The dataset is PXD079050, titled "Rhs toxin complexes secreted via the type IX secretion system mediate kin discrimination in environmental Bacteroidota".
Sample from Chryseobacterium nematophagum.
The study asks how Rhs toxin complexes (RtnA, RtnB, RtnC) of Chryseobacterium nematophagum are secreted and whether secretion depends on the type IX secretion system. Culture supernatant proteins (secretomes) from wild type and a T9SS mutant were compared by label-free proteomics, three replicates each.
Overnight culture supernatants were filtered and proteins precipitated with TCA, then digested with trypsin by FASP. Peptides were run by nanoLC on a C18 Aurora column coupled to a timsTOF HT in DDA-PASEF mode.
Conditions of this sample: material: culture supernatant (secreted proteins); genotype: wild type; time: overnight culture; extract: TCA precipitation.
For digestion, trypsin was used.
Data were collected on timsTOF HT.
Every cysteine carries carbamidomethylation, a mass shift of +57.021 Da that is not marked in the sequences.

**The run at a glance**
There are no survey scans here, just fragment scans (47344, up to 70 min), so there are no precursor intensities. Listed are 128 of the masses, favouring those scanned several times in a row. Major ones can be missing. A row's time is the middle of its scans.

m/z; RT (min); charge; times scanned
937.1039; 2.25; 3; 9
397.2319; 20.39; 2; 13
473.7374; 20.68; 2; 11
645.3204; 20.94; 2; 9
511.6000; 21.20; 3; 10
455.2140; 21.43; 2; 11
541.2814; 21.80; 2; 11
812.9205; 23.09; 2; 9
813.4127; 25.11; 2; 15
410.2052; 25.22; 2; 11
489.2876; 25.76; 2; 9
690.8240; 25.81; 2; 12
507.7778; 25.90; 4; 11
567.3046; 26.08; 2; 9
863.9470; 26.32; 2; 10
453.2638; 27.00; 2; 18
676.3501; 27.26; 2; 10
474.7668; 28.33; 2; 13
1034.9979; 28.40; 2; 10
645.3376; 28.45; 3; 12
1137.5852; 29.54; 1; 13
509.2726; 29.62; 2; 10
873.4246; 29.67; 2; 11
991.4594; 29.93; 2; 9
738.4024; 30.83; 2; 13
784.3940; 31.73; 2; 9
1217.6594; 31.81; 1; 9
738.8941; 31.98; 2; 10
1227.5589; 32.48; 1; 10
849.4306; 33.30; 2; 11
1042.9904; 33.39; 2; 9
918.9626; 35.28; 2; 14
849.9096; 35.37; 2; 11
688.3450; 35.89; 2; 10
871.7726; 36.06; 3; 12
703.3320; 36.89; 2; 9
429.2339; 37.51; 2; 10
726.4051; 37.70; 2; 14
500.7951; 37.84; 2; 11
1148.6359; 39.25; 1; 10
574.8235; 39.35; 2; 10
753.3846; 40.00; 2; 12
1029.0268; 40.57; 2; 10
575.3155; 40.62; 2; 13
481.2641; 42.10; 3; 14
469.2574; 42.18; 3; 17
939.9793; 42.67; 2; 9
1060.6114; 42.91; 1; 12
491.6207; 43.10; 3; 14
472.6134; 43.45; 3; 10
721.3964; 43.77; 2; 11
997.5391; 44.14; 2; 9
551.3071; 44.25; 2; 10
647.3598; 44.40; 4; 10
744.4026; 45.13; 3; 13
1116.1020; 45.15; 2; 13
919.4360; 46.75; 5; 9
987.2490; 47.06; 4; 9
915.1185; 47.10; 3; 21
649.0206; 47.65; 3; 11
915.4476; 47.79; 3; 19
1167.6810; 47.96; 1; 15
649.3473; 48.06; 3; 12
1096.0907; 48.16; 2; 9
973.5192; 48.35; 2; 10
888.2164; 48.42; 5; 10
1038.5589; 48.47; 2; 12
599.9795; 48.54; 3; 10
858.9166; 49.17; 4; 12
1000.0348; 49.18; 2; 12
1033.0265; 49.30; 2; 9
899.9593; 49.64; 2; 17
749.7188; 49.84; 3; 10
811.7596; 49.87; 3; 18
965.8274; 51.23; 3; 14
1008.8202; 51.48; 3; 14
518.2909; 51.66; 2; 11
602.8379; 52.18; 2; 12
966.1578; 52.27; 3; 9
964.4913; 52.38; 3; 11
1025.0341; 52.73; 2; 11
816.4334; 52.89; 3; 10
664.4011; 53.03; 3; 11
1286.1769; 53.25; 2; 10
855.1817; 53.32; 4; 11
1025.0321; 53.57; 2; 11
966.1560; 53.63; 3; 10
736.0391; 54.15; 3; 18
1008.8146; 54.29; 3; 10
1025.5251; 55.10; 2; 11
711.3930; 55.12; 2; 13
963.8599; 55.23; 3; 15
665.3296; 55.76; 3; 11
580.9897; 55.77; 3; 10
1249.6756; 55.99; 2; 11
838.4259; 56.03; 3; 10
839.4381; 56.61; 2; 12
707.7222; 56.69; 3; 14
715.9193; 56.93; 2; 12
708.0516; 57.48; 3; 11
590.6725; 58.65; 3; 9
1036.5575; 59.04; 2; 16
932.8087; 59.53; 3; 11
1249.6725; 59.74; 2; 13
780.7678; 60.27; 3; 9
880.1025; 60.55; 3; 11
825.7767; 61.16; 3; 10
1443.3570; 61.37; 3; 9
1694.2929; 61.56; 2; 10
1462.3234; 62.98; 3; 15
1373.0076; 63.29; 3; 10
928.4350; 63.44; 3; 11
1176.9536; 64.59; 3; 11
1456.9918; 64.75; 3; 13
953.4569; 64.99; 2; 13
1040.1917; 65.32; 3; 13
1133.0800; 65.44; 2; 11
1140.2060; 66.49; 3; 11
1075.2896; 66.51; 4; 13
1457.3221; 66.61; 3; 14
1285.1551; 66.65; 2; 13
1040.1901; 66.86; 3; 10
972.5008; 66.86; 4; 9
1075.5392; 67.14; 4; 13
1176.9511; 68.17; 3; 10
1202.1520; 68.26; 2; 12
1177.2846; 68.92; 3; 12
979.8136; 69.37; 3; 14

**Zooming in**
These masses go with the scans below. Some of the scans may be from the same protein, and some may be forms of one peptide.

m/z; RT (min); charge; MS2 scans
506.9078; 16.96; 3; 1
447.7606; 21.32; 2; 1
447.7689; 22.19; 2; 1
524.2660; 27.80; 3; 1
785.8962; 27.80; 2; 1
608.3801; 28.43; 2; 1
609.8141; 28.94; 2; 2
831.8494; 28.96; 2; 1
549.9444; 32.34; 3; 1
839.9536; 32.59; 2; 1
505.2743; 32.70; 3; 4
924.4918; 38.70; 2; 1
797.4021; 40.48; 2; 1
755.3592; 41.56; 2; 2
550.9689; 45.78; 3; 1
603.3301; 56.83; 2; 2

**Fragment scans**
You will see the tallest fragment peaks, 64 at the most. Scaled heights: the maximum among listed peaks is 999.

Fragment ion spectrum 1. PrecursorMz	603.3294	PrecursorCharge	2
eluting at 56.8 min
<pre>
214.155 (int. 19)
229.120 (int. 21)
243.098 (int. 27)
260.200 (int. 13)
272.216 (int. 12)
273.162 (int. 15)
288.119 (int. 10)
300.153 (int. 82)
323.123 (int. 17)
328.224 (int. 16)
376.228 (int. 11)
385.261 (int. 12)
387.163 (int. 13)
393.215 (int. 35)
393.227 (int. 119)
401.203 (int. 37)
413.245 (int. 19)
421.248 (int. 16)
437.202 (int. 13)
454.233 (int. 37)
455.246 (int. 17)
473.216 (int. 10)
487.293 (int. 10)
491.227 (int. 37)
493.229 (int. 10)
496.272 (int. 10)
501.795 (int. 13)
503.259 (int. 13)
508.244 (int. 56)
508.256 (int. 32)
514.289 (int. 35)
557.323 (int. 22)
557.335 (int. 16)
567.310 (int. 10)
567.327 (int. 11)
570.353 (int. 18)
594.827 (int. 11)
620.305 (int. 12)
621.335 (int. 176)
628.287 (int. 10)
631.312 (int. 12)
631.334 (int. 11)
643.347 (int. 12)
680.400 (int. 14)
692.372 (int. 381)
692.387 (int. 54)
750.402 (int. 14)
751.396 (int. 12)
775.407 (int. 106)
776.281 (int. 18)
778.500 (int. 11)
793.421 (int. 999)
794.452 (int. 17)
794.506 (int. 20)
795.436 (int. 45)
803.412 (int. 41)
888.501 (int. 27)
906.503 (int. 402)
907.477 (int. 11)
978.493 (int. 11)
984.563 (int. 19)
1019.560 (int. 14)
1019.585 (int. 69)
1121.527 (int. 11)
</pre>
Peak annotations: no assignments
ID: no reliable match

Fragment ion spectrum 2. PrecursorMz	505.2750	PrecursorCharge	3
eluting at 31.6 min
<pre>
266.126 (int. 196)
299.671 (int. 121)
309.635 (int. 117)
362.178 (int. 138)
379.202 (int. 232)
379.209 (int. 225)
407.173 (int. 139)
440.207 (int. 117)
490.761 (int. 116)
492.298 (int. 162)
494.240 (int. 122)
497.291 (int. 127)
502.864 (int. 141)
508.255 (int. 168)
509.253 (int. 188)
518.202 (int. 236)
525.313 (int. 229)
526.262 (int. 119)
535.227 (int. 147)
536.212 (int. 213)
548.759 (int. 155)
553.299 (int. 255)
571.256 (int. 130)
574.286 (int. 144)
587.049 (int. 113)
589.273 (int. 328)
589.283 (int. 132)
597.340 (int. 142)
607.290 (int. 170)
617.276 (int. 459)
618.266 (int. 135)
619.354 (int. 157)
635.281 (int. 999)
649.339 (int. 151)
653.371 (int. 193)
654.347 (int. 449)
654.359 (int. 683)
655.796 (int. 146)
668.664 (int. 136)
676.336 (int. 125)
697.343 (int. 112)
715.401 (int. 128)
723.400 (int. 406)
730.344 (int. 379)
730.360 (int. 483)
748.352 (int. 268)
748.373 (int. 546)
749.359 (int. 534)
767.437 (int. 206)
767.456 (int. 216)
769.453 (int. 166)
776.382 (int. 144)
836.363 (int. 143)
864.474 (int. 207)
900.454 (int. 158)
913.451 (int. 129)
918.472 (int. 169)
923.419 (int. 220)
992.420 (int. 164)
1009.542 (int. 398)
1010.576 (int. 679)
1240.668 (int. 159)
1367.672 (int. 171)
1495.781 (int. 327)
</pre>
Peak annotations: no assignments
ID: unknown

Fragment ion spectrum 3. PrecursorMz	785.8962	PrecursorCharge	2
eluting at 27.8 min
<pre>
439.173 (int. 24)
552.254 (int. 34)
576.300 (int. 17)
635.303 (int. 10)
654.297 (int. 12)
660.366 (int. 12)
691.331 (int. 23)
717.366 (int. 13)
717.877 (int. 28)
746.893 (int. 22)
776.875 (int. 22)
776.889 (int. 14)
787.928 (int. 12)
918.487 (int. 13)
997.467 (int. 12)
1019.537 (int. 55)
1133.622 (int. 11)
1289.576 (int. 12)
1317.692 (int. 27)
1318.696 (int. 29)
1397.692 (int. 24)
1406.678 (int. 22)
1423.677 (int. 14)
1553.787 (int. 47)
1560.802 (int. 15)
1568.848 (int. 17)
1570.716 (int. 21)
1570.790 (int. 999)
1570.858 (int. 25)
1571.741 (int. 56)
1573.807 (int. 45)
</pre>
Peak annotations:
m/z 576.300: y5+
m/z 691.331: y6+ +D
m/z 918.487: y8+ +KV
m/z 1019.537: y9+ +T
m/z 1318.696: y11+ +WI
m/z 717.366: y12++ +D
m/z 439.173: b3+ +HDW
m/z 552.254: b4+ +I
m/z 635.303: b5-H2O+
m/z 654.297: b11-H2O++
m/z 1406.678: b12-H2O+
m/z 776.889: parent-H2O++
m/z 1570.790: parent+
ID: HDWITKVDDNTVK, 99%
Protein: Lipoprotein (D1632_01040, A0A3M7LCV5)

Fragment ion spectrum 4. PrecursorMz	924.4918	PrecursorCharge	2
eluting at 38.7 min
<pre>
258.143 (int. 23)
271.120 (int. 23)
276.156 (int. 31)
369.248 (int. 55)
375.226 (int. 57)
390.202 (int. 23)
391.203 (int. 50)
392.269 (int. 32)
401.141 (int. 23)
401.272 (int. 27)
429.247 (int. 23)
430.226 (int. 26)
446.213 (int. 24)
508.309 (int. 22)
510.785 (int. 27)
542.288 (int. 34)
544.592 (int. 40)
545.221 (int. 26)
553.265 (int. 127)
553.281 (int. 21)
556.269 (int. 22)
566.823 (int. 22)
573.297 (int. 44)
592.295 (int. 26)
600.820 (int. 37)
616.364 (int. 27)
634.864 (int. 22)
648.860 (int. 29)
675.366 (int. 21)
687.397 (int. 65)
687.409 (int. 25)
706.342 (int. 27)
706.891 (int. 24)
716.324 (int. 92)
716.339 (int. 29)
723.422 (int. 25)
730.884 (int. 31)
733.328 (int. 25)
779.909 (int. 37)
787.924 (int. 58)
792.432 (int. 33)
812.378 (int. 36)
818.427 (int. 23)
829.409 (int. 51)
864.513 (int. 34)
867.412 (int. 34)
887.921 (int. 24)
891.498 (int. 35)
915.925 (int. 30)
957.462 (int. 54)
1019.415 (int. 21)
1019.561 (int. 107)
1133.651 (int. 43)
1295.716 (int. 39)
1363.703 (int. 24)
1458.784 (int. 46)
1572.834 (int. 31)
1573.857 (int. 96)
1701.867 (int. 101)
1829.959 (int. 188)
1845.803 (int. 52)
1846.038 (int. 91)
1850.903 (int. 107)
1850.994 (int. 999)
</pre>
Peak annotations:
m/z 276.156: y2+ +EK
m/z 390.202: y3+ +N
m/z 553.265: y4+ +Y
m/z 716.324: y5+ +Y
m/z 829.409: y6+ +L
m/z 957.462: y7+ +Q
m/z 818.427: y12++
m/z 792.432: b6+
m/z 891.498: b7+ +V
m/z 1019.561: b8+ +Q
m/z 566.823: b9++ +L
m/z 1295.716: b10+ +Y
m/z 1458.784: b11+ +Y
m/z 1572.834: b12+ +N
m/z 1701.867: b13+ +E
m/z 258.143: y2-H2O+
m/z 812.378: y6-NH3+
ID: LVRPYYVQLYYNEK, 99%
Protein: Outer membrane protein assembly factor BamD (bamD, A0A3M7TGE9)

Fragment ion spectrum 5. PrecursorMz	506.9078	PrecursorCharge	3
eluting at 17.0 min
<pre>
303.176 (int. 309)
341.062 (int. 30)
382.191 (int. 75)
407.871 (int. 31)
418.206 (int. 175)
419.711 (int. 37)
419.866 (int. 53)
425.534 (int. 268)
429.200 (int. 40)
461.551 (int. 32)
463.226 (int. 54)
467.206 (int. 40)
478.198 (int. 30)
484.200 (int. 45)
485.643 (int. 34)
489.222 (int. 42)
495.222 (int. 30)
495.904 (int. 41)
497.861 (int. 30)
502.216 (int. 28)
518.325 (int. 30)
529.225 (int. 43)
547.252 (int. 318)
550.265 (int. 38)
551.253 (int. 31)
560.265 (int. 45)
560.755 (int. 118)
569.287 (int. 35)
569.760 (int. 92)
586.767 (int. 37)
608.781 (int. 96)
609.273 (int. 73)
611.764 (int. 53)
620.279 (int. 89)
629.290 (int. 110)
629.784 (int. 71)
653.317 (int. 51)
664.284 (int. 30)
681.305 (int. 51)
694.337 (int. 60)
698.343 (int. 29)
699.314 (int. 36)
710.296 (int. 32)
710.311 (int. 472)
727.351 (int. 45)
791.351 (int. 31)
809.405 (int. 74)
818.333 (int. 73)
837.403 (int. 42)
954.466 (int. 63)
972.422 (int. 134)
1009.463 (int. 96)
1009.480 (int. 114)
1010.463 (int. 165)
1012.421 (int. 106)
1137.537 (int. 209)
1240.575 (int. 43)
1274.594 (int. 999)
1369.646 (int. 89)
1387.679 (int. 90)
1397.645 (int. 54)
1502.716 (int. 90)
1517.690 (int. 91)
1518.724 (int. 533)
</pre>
Peak annotations:
m/z 303.176: y2+ +QR
m/z 418.206: y3+ +D
m/z 547.252: y4+ +E
m/z 710.311: y5+ +Y
m/z 419.711: y6++ +K
m/z 1009.463: y8+ +GN
m/z 1137.537: y9+ +Q
m/z 1274.594: y10+ +H
m/z 425.534: y10+++
m/z 1387.679: y11+ +I
m/z 694.337: y11++
m/z 463.226: y11+++
m/z 382.191: b3+ +MIH
m/z 681.305: b6+ +QGN
m/z 809.405: b7+ +K
m/z 551.253: b9++ +YE
m/z 608.781: b10++ +D
m/z 560.265: y9-H2O++
m/z 560.755: y9-NH3++
m/z 629.290: y10-NH3++
m/z 1369.646: y11-H2O+
m/z 664.284: b6-NH3+
m/z 954.466: b8-H2O+
m/z 653.317: a6+
m/z 1518.724: parent+
ID: MIHQGNKYEDQR, 99%
Protein: Sugar epimerase (D1631_06915, A0A3M7TDT4)

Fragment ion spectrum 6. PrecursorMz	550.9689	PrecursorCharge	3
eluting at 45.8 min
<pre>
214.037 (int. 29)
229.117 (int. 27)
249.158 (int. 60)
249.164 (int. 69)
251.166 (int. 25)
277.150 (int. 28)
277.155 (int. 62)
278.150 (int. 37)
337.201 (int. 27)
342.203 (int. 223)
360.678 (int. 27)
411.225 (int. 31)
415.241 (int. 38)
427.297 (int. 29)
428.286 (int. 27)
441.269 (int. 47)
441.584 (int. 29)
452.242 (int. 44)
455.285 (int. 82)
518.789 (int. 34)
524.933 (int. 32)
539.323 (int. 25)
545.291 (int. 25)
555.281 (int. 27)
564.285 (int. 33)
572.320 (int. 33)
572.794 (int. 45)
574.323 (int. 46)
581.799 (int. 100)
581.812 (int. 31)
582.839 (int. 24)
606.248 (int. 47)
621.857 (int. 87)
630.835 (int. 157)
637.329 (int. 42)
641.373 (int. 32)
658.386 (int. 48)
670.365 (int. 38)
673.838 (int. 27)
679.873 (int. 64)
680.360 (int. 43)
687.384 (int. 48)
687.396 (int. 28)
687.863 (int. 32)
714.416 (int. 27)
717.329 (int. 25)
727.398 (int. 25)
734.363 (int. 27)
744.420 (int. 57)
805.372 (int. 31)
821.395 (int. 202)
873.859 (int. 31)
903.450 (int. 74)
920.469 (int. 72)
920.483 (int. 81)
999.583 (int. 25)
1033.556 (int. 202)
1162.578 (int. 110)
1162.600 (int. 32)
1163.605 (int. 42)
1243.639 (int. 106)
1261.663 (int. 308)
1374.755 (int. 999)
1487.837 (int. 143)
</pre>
Peak annotations:
m/z 251.166: y4++
m/z 903.450: y8+
m/z 452.242: y8++
m/z 1374.755: y12+
m/z 687.863: y12++
m/z 1487.837: y13+ +L
m/z 744.420: y13++
m/z 277.155: b2+ +YL
m/z 673.838: b12-NH3++
m/z 249.158: a2+
m/z 545.291: parent-NH3+++
ID: YLETLKNSSNVNIR, 50%
Protein: Outer membrane protein assembly factor BamD (bamD, A0A3M7TGE9), if the peptide is right

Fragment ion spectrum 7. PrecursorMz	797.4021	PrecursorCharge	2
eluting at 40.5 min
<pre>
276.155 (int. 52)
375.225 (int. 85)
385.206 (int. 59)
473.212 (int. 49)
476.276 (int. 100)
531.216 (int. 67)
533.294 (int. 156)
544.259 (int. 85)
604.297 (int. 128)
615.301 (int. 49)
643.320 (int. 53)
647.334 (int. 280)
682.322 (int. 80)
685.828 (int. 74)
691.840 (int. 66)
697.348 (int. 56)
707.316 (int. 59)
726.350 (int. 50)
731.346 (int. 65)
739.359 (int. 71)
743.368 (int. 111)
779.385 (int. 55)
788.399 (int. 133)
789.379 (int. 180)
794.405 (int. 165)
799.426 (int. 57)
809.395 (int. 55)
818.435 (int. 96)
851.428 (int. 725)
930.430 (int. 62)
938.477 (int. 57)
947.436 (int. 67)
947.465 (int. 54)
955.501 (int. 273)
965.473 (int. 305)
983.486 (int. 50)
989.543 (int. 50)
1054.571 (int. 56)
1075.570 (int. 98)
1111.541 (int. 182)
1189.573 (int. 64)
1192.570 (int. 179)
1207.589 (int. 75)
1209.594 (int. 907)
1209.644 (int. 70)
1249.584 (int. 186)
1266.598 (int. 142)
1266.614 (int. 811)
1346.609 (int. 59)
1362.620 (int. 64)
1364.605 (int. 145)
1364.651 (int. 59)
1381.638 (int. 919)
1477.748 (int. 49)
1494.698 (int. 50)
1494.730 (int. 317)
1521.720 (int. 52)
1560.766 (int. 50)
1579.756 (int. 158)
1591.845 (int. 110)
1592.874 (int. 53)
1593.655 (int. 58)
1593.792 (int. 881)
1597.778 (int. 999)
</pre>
Peak annotations:
m/z 276.155: y2+ +EK
m/z 375.225: y3+ +V
m/z 476.276: y4+ +T
m/z 533.294: y5+ +G
m/z 647.334: y6+ +N
m/z 794.405: y7+ +F
m/z 851.428: y8+ +G
m/z 965.473: y9+ +N
m/z 1209.594: y11+ +PF
m/z 1266.614: y12+ +G
m/z 1381.638: y13+ +D
m/z 1494.730: y14+ +I
m/z 385.206: b4+
m/z 743.368: b7+ +PFN
m/z 947.465: b9+ +GF
m/z 1192.570: y11-NH3+
m/z 1249.584: y12-NH3+
m/z 1364.605: y13-NH3+
m/z 682.322: y13-H2O++
m/z 739.359: y14-NH3++
m/z 726.350: b7-NH3+
m/z 930.430: b9-NH3+
m/z 788.399: parent-H2O++
m/z 1593.792: parent+
ID: VIDGPFNGFNGTVEK, 99%
Protein: Transcription termination/antitermination protein NusG (nusG, A0A3M7L621)

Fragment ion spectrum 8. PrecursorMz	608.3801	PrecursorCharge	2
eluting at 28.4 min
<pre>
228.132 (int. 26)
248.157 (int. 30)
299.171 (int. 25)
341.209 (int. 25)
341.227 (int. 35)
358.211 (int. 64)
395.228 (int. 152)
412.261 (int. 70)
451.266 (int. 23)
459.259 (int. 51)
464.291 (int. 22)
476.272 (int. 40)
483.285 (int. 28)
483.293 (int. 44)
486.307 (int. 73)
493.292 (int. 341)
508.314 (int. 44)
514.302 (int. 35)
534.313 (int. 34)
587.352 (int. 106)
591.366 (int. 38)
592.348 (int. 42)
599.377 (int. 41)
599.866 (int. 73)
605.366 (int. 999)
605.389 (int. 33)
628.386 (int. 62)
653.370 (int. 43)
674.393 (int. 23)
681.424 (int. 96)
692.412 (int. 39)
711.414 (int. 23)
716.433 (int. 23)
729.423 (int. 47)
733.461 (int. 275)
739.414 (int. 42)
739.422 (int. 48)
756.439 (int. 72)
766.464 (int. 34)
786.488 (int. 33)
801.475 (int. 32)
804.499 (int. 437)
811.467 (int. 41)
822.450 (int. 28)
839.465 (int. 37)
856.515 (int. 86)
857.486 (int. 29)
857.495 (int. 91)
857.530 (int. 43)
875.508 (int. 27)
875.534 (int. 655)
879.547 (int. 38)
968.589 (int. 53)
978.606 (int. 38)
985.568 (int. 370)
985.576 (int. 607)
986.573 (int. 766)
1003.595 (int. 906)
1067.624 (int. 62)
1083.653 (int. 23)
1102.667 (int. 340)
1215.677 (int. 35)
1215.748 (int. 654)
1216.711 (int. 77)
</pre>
Peak annotations:
m/z 395.228: y3+ +FTK
m/z 508.314: y4+ +L
m/z 605.366: y5+ +P
m/z 733.461: y6+ +K
m/z 804.499: y7+ +A
m/z 875.534: y8+ +A
m/z 1003.595: y9+ +Q
m/z 1102.667: y10+ +V
m/z 412.261: b4+
m/z 483.293: b5+ +A
m/z 968.589: b9+
m/z 587.352: y5-H2O+
m/z 716.433: y6-NH3+
m/z 786.488: y7-H2O+
m/z 857.530: y8-H2O+
m/z 985.576: y9-H2O+
m/z 986.573: y9-NH3+
m/z 493.292: y9-H2O++
m/z 599.377: parent-H2O++
m/z 599.866: parent-NH3++
m/z 1215.748: parent+
m/z 299.171: internal-VQA
m/z 358.211: internal-PLF
m/z 459.259: internal-PLFT
m/z 486.307: internal-KPLF
ID: IVQAAKPLFTK, 99%
Protein: Outer membrane protein assembly factor BamD (bamD, A0A3M7TGE9)

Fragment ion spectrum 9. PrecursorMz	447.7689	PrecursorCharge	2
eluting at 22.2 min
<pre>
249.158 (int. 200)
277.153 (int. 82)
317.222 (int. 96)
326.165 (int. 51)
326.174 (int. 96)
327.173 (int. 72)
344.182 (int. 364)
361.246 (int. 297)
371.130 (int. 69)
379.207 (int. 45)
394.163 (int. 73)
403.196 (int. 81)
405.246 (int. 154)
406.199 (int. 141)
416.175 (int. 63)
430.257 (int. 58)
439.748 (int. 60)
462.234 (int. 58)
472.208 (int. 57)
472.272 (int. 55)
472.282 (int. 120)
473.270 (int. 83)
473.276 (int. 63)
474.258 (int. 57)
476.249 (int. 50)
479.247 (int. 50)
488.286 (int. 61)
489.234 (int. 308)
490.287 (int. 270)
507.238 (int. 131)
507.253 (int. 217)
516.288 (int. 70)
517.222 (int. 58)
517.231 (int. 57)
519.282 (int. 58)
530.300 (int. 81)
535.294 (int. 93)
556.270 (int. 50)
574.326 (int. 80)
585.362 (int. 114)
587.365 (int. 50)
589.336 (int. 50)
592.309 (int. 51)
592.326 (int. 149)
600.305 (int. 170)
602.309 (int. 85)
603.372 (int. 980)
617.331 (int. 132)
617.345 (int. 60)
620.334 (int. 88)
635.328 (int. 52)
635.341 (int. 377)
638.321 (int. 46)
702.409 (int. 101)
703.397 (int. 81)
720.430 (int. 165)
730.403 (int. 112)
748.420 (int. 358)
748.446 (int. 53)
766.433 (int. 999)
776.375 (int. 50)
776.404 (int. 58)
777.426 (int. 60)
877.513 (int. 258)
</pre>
Peak annotations:
m/z 361.246: y3+ +TLK
m/z 490.287: y4+ +E
m/z 603.372: y5+ +L
m/z 766.433: y6+ +Y
m/z 405.246: b3+ +KYL
m/z 635.341: b5+ +ET
m/z 748.420: b6+ +L
m/z 472.272: y4-H2O+
m/z 473.270: y4-NH3+
m/z 585.362: y5-H2O+
m/z 516.288: b4-H2O+
m/z 617.331: b5-H2O+
m/z 730.403: b6-H2O+
m/z 720.430: a6+
m/z 249.158: internal-YL-CO
m/z 277.153: internal-YL
m/z 344.182: internal-LET
m/z 406.199: internal-YLE
ID: KYLETLK, 99%
Protein: Outer membrane protein assembly factor BamD (bamD, A0A3M7TGE9)

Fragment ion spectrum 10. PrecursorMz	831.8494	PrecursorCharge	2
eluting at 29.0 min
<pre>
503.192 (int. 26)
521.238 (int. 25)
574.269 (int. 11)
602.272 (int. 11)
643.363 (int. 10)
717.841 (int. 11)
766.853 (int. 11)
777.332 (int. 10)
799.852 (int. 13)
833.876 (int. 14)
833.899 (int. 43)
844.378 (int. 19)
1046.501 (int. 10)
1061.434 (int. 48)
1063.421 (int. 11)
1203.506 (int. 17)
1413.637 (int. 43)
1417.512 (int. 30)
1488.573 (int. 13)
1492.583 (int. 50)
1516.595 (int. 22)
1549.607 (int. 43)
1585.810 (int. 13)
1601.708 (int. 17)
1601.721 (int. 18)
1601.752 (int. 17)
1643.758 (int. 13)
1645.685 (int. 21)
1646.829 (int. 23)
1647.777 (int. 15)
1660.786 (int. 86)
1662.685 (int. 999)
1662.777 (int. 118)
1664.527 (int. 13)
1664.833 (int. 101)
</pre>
Peak annotations:
m/z 521.238: y4+
m/z 844.378: y6+ +HW
m/z 1061.434: y8+ +GC
m/z 1492.583: y12+
m/z 1549.607: y13+ +G
m/z 503.192: b5+
m/z 602.272: b6+ +V
m/z 1417.512: b12+
m/z 1516.595: b13+ +V
m/z 574.269: a6+
m/z 1662.685: parent+
ID: LGGCDVGCHWCDVK, 90%
Protein: 7-carboxy-7-deazaguanine synthase (queE, A0A3M7LGA7)

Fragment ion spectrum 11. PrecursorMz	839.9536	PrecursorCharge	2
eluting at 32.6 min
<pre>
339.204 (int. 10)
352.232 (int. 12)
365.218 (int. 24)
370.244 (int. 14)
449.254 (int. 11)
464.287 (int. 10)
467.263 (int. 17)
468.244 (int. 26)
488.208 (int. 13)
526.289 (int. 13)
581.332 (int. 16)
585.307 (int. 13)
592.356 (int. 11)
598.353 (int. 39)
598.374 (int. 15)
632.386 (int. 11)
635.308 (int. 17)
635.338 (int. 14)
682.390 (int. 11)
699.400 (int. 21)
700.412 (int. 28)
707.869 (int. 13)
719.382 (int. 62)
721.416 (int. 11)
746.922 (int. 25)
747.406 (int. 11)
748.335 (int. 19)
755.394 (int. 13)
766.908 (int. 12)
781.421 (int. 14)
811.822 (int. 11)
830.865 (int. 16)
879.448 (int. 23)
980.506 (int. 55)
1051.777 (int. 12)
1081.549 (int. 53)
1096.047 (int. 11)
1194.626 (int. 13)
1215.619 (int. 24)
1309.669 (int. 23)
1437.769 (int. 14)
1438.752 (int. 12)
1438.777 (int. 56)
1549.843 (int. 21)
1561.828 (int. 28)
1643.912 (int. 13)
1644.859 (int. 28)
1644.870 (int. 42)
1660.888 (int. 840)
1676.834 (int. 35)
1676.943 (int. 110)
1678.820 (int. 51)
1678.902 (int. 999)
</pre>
Peak annotations:
m/z 365.218: y3+ +FAK
m/z 464.287: y4+ +V
m/z 592.356: y5+ +Q
m/z 879.448: y8+ +TEG
m/z 980.506: y9+ +T
m/z 1081.549: y10+ +T
m/z 1194.626: y11+ +L
m/z 1309.669: y12+ +D
m/z 1437.769: y13+ +K
m/z 719.382: y13++
m/z 370.244: b3+ +QLK
m/z 598.353: b5+ +DL
m/z 699.400: b6+ +T
m/z 1215.619: b11+
m/z 766.908: b14++ +VFA
m/z 352.232: b3-H2O+
m/z 467.263: b4-H2O+
m/z 468.244: b4-NH3+
m/z 581.332: b5-NH3+
m/z 682.390: b6-NH3+
m/z 1678.902: parent+
ID: QLKDLTTTEGQVFAK, 99%
Protein: DUF4294 domain-containing protein (D1631_09990, A0A3M7TG42)

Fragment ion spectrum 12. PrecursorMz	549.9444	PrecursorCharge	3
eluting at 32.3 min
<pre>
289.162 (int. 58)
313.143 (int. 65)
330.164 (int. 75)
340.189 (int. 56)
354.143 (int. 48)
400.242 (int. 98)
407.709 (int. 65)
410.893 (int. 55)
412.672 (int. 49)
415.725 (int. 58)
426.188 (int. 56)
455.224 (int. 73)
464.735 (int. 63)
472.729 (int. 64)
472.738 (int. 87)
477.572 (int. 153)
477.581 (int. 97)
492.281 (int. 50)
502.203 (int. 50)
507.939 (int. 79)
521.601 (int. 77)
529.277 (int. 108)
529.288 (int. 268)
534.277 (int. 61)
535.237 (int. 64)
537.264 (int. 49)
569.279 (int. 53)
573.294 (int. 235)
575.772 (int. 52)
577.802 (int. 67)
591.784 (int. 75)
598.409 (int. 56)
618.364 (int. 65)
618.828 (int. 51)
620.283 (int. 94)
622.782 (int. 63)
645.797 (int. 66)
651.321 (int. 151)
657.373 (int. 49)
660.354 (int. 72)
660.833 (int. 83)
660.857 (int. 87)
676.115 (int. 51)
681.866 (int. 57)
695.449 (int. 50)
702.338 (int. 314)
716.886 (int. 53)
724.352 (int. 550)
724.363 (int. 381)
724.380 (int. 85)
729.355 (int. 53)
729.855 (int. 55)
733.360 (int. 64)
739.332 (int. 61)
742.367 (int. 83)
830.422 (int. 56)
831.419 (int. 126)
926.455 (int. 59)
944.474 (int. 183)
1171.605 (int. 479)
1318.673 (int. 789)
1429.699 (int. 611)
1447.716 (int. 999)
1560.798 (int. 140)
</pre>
Peak annotations:
m/z 289.162: y2+ +NR
m/z 573.294: y4+ +FH
m/z 702.338: y5+ +E
m/z 830.422: y6+ +K
m/z 415.725: y6++
m/z 944.474: y7+ +N
m/z 472.738: y7++
m/z 529.277: y8++ +I
m/z 1171.605: y9+ +N
m/z 1318.673: y10+ +F
m/z 1447.716: y11+ +E
m/z 724.352: y11++
m/z 1560.798: y12+ +L
m/z 330.164: b3+ +SLE
m/z 926.455: y7-H2O+
m/z 651.321: y10-NH3++
m/z 1429.699: y11-H2O+
ID: SLEFNINKEFHNR, 99%
Protein: Outer membrane protein assembly factor BamD (bamD, A0A3M7TGE9)

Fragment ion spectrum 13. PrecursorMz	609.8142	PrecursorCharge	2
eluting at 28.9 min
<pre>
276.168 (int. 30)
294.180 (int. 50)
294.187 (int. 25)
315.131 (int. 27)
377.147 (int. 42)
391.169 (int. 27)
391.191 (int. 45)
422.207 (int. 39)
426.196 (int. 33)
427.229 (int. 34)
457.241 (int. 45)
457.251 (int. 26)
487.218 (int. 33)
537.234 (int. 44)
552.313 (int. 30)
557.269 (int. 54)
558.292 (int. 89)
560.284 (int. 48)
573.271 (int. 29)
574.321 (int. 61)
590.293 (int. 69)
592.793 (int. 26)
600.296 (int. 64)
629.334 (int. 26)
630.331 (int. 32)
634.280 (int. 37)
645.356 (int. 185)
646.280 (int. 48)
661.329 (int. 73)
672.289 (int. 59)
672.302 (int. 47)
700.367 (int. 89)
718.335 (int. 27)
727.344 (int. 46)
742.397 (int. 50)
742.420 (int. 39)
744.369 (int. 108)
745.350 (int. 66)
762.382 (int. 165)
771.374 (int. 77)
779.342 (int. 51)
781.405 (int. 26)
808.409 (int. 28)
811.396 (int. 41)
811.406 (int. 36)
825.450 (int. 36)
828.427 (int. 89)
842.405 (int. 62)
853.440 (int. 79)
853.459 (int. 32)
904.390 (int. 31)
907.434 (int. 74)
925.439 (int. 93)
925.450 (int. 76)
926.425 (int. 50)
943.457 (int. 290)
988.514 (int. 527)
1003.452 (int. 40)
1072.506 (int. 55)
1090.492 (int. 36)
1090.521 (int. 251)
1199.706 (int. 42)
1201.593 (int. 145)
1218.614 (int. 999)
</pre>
Peak annotations:
m/z 294.180: y2+ +FK
m/z 457.241: y3+ +Y
m/z 558.292: y4+ +T
m/z 629.334: y5+ +A
m/z 700.367: y6+ +A
m/z 828.427: y7+ +Q
m/z 943.457: y8+ +D
m/z 1090.521: y9+ +F
m/z 276.168: b2+ +KF
m/z 391.191: b3+ +D
m/z 590.293: b5+ +QA
m/z 661.329: b6+ +A
m/z 762.382: b7+ +T
m/z 925.439: b8+ +Y
m/z 1072.506: b9+ +F
m/z 811.396: y7-NH3+
m/z 926.425: y8-NH3+
m/z 573.271: b5-NH3+
m/z 744.369: b7-H2O+
m/z 745.350: b7-NH3+
m/z 907.434: b8-H2O+
m/z 1218.614: parent+
m/z 315.131: internal-DQA
ID: KFDQAATYFK, 99%
Protein: Outer membrane protein assembly factor BamD (bamD, A0A3M7TGE9)

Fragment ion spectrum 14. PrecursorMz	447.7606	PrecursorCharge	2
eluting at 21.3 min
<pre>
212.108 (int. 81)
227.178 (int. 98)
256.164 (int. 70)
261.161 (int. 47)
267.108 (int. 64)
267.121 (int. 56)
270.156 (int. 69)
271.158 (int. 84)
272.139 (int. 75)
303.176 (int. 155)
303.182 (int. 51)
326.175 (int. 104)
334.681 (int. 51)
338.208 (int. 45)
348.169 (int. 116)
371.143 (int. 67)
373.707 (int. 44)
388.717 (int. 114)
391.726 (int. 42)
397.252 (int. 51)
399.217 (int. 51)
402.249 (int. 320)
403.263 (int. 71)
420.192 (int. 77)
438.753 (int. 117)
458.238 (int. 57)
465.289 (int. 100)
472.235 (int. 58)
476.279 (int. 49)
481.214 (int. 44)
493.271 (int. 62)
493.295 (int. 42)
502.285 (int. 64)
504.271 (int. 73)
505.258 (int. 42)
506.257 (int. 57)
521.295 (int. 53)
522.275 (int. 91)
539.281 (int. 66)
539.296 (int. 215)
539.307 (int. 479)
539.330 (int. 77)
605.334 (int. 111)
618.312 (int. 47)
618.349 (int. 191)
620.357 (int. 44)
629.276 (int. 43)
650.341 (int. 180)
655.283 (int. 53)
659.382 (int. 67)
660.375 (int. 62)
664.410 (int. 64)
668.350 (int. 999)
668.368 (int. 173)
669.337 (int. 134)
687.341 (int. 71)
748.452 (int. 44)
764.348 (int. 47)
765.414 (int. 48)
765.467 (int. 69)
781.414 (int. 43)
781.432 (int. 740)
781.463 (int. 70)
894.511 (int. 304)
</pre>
Peak annotations:
m/z 303.176: y3+ +AGR
m/z 402.249: y4+ +V
m/z 539.307: y5+ +H
m/z 270.156: y5++
m/z 668.350: y6+ +E
m/z 334.681: y6++
m/z 781.432: y7+ +L
m/z 227.178: b2+ +LL
m/z 493.271: b4+ +EH
m/z 522.275: y5-NH3+
m/z 650.341: y6-H2O+
m/z 338.208: b3-H2O+
m/z 438.753: parent-H2O++
m/z 267.108: internal-EH
ID: LLEHVAGR, 99%
Protein: 7,8-dihydroneopterin aldolase (folB, A0A3M7L743)

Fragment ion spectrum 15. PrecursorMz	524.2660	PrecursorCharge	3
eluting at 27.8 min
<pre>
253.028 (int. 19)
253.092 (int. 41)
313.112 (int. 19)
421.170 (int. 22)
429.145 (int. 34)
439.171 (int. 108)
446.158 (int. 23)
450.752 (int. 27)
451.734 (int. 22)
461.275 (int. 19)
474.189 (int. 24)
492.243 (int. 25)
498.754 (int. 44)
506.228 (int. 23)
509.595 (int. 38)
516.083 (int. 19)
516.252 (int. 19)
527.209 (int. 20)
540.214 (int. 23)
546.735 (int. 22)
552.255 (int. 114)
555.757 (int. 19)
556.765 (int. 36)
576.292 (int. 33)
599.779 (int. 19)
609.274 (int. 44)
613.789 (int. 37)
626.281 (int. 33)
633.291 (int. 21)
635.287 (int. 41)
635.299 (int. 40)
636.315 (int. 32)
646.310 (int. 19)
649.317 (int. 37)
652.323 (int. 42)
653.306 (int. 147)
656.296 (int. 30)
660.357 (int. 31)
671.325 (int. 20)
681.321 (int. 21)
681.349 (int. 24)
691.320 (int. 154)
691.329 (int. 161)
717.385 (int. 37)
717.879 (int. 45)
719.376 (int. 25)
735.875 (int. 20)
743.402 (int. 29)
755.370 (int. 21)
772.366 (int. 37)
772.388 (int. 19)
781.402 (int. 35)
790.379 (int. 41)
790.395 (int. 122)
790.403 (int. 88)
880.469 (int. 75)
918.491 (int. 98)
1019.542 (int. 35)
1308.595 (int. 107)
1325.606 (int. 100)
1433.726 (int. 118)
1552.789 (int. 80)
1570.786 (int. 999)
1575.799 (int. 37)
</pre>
The same neutral mass as scan 3, at another charge and at about the same time. The peaks in common include that scan's b3+, b4+, y5+, y6+, y8+ and y9+.
Peak annotations:
m/z 461.275: y4+
m/z 576.292: y5+ +D
m/z 691.329: y6+ +D
m/z 790.395: y7+ +V
m/z 918.491: y8+ +K
m/z 1019.542: y9+ +T
m/z 1433.726: y12+ +DWI
m/z 253.092: b2+ +HD
m/z 439.171: b3+ +W
m/z 552.255: b4+ +I
m/z 653.306: b5+ +T
m/z 781.402: b6+ +K
m/z 880.469: b7+ +V
m/z 555.757: b9++ +DD
m/z 1325.606: b11+ +NT
m/z 772.388: y7-H2O+
m/z 450.752: y8-H2O++
m/z 421.170: b3-H2O+
m/z 635.299: b5-H2O+
m/z 1308.595: b11-NH3+
m/z 1570.786: parent+
ID: HDWITKVDDNTVK, 99%
Protein: Lipoprotein (D1632_01040, A0A3M7LCV5)

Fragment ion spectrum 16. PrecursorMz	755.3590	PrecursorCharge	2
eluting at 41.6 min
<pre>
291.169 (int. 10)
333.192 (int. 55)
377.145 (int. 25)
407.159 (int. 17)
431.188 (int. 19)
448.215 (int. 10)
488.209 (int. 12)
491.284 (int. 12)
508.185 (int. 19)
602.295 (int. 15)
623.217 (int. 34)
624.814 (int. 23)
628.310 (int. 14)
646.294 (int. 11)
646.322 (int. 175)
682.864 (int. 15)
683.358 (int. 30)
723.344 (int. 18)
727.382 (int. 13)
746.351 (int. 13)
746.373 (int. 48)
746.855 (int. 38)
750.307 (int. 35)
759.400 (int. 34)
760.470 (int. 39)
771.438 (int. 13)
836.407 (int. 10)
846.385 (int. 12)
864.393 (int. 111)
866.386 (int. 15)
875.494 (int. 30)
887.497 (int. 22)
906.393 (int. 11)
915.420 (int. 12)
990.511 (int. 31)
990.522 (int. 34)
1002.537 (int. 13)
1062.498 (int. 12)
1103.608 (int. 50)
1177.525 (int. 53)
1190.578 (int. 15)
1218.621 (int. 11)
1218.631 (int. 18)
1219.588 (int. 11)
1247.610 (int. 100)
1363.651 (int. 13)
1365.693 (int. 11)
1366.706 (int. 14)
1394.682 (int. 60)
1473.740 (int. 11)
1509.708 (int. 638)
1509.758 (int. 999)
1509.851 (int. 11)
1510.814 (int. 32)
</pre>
Peak annotations:
m/z 333.192: y2+ +WK
m/z 448.215: y3+ +D
m/z 646.322: y5+ +PT
m/z 759.400: y6+ +I
m/z 887.497: y7+ +K
m/z 1002.537: y8+ +D
m/z 1190.578: y10+ +GM
m/z 1247.610: y11+ +G
m/z 1394.682: y12+ +F
m/z 377.145: b4+
m/z 508.185: b5+ +M
m/z 623.217: b6+ +D
m/z 864.393: b8+ +KI
m/z 1062.498: b10+ +PT
m/z 1177.525: b11+ +D
m/z 431.188: y3-NH3+
m/z 628.310: y5-H2O+
m/z 846.385: b8-H2O+
m/z 746.351: parent-H2O++
m/z 746.855: parent-NH3++
m/z 1509.708: parent+
ID: DFGGMDKIPTDWK, 99%
Protein: Lipoprotein (D1632_01040, A0A3M7LCV5)

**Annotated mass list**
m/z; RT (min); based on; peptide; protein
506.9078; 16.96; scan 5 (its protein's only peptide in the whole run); MIHQGNKYEDQR; Sugar epimerase (A0A3M7TDT4) (rests on one peptide)
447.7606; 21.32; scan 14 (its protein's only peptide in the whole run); LLEHVAGR; folB (rests on one peptide)
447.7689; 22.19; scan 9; KYLETLK; bamD
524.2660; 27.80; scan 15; HDWITKVDDNTVK; Lipoprotein (A0A3M7LCV5)
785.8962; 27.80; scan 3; HDWITKVDDNTVK; Lipoprotein (A0A3M7LCV5)
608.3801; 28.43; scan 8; IVQAAKPLFTK; bamD
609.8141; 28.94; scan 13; KFDQAATYFK; bamD
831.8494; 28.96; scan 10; LGGCDVGCHWCDVK; queE
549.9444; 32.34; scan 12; SLEFNINKEFHNR; bamD
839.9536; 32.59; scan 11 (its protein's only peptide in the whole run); QLKDLTTTEGQVFAK; DUF4294 domain-containing protein (A0A3M7TG42) (rests on one peptide)
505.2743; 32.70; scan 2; unlabelled; -
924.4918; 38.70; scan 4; LVRPYYVQLYYNEK; bamD
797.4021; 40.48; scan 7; VIDGPFNGFNGTVEK; nusG
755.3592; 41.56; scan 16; DFGGMDKIPTDWK; Lipoprotein (A0A3M7LCV5)
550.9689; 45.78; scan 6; YLETLKNSSNVNIR (only a guess); bamD, if the peptide is right
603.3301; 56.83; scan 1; unlabelled; -

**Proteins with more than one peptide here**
- Scans 3, 15 and 16: 2 peptides of Lipoprotein (D1632_01040, A0A3M7LCV5). These scans cover residues 59-71 and 209-221 of its 249 residues.
- Scans 4, 8, 9, 12 and 13: 5 peptides of Outer membrane protein assembly factor BamD (bamD, A0A3M7TGE9). These scans cover residues 213-226, 458-470, 519-528, 684-694 and 811-817 of its 987 residues. Scan 6 may belong here too.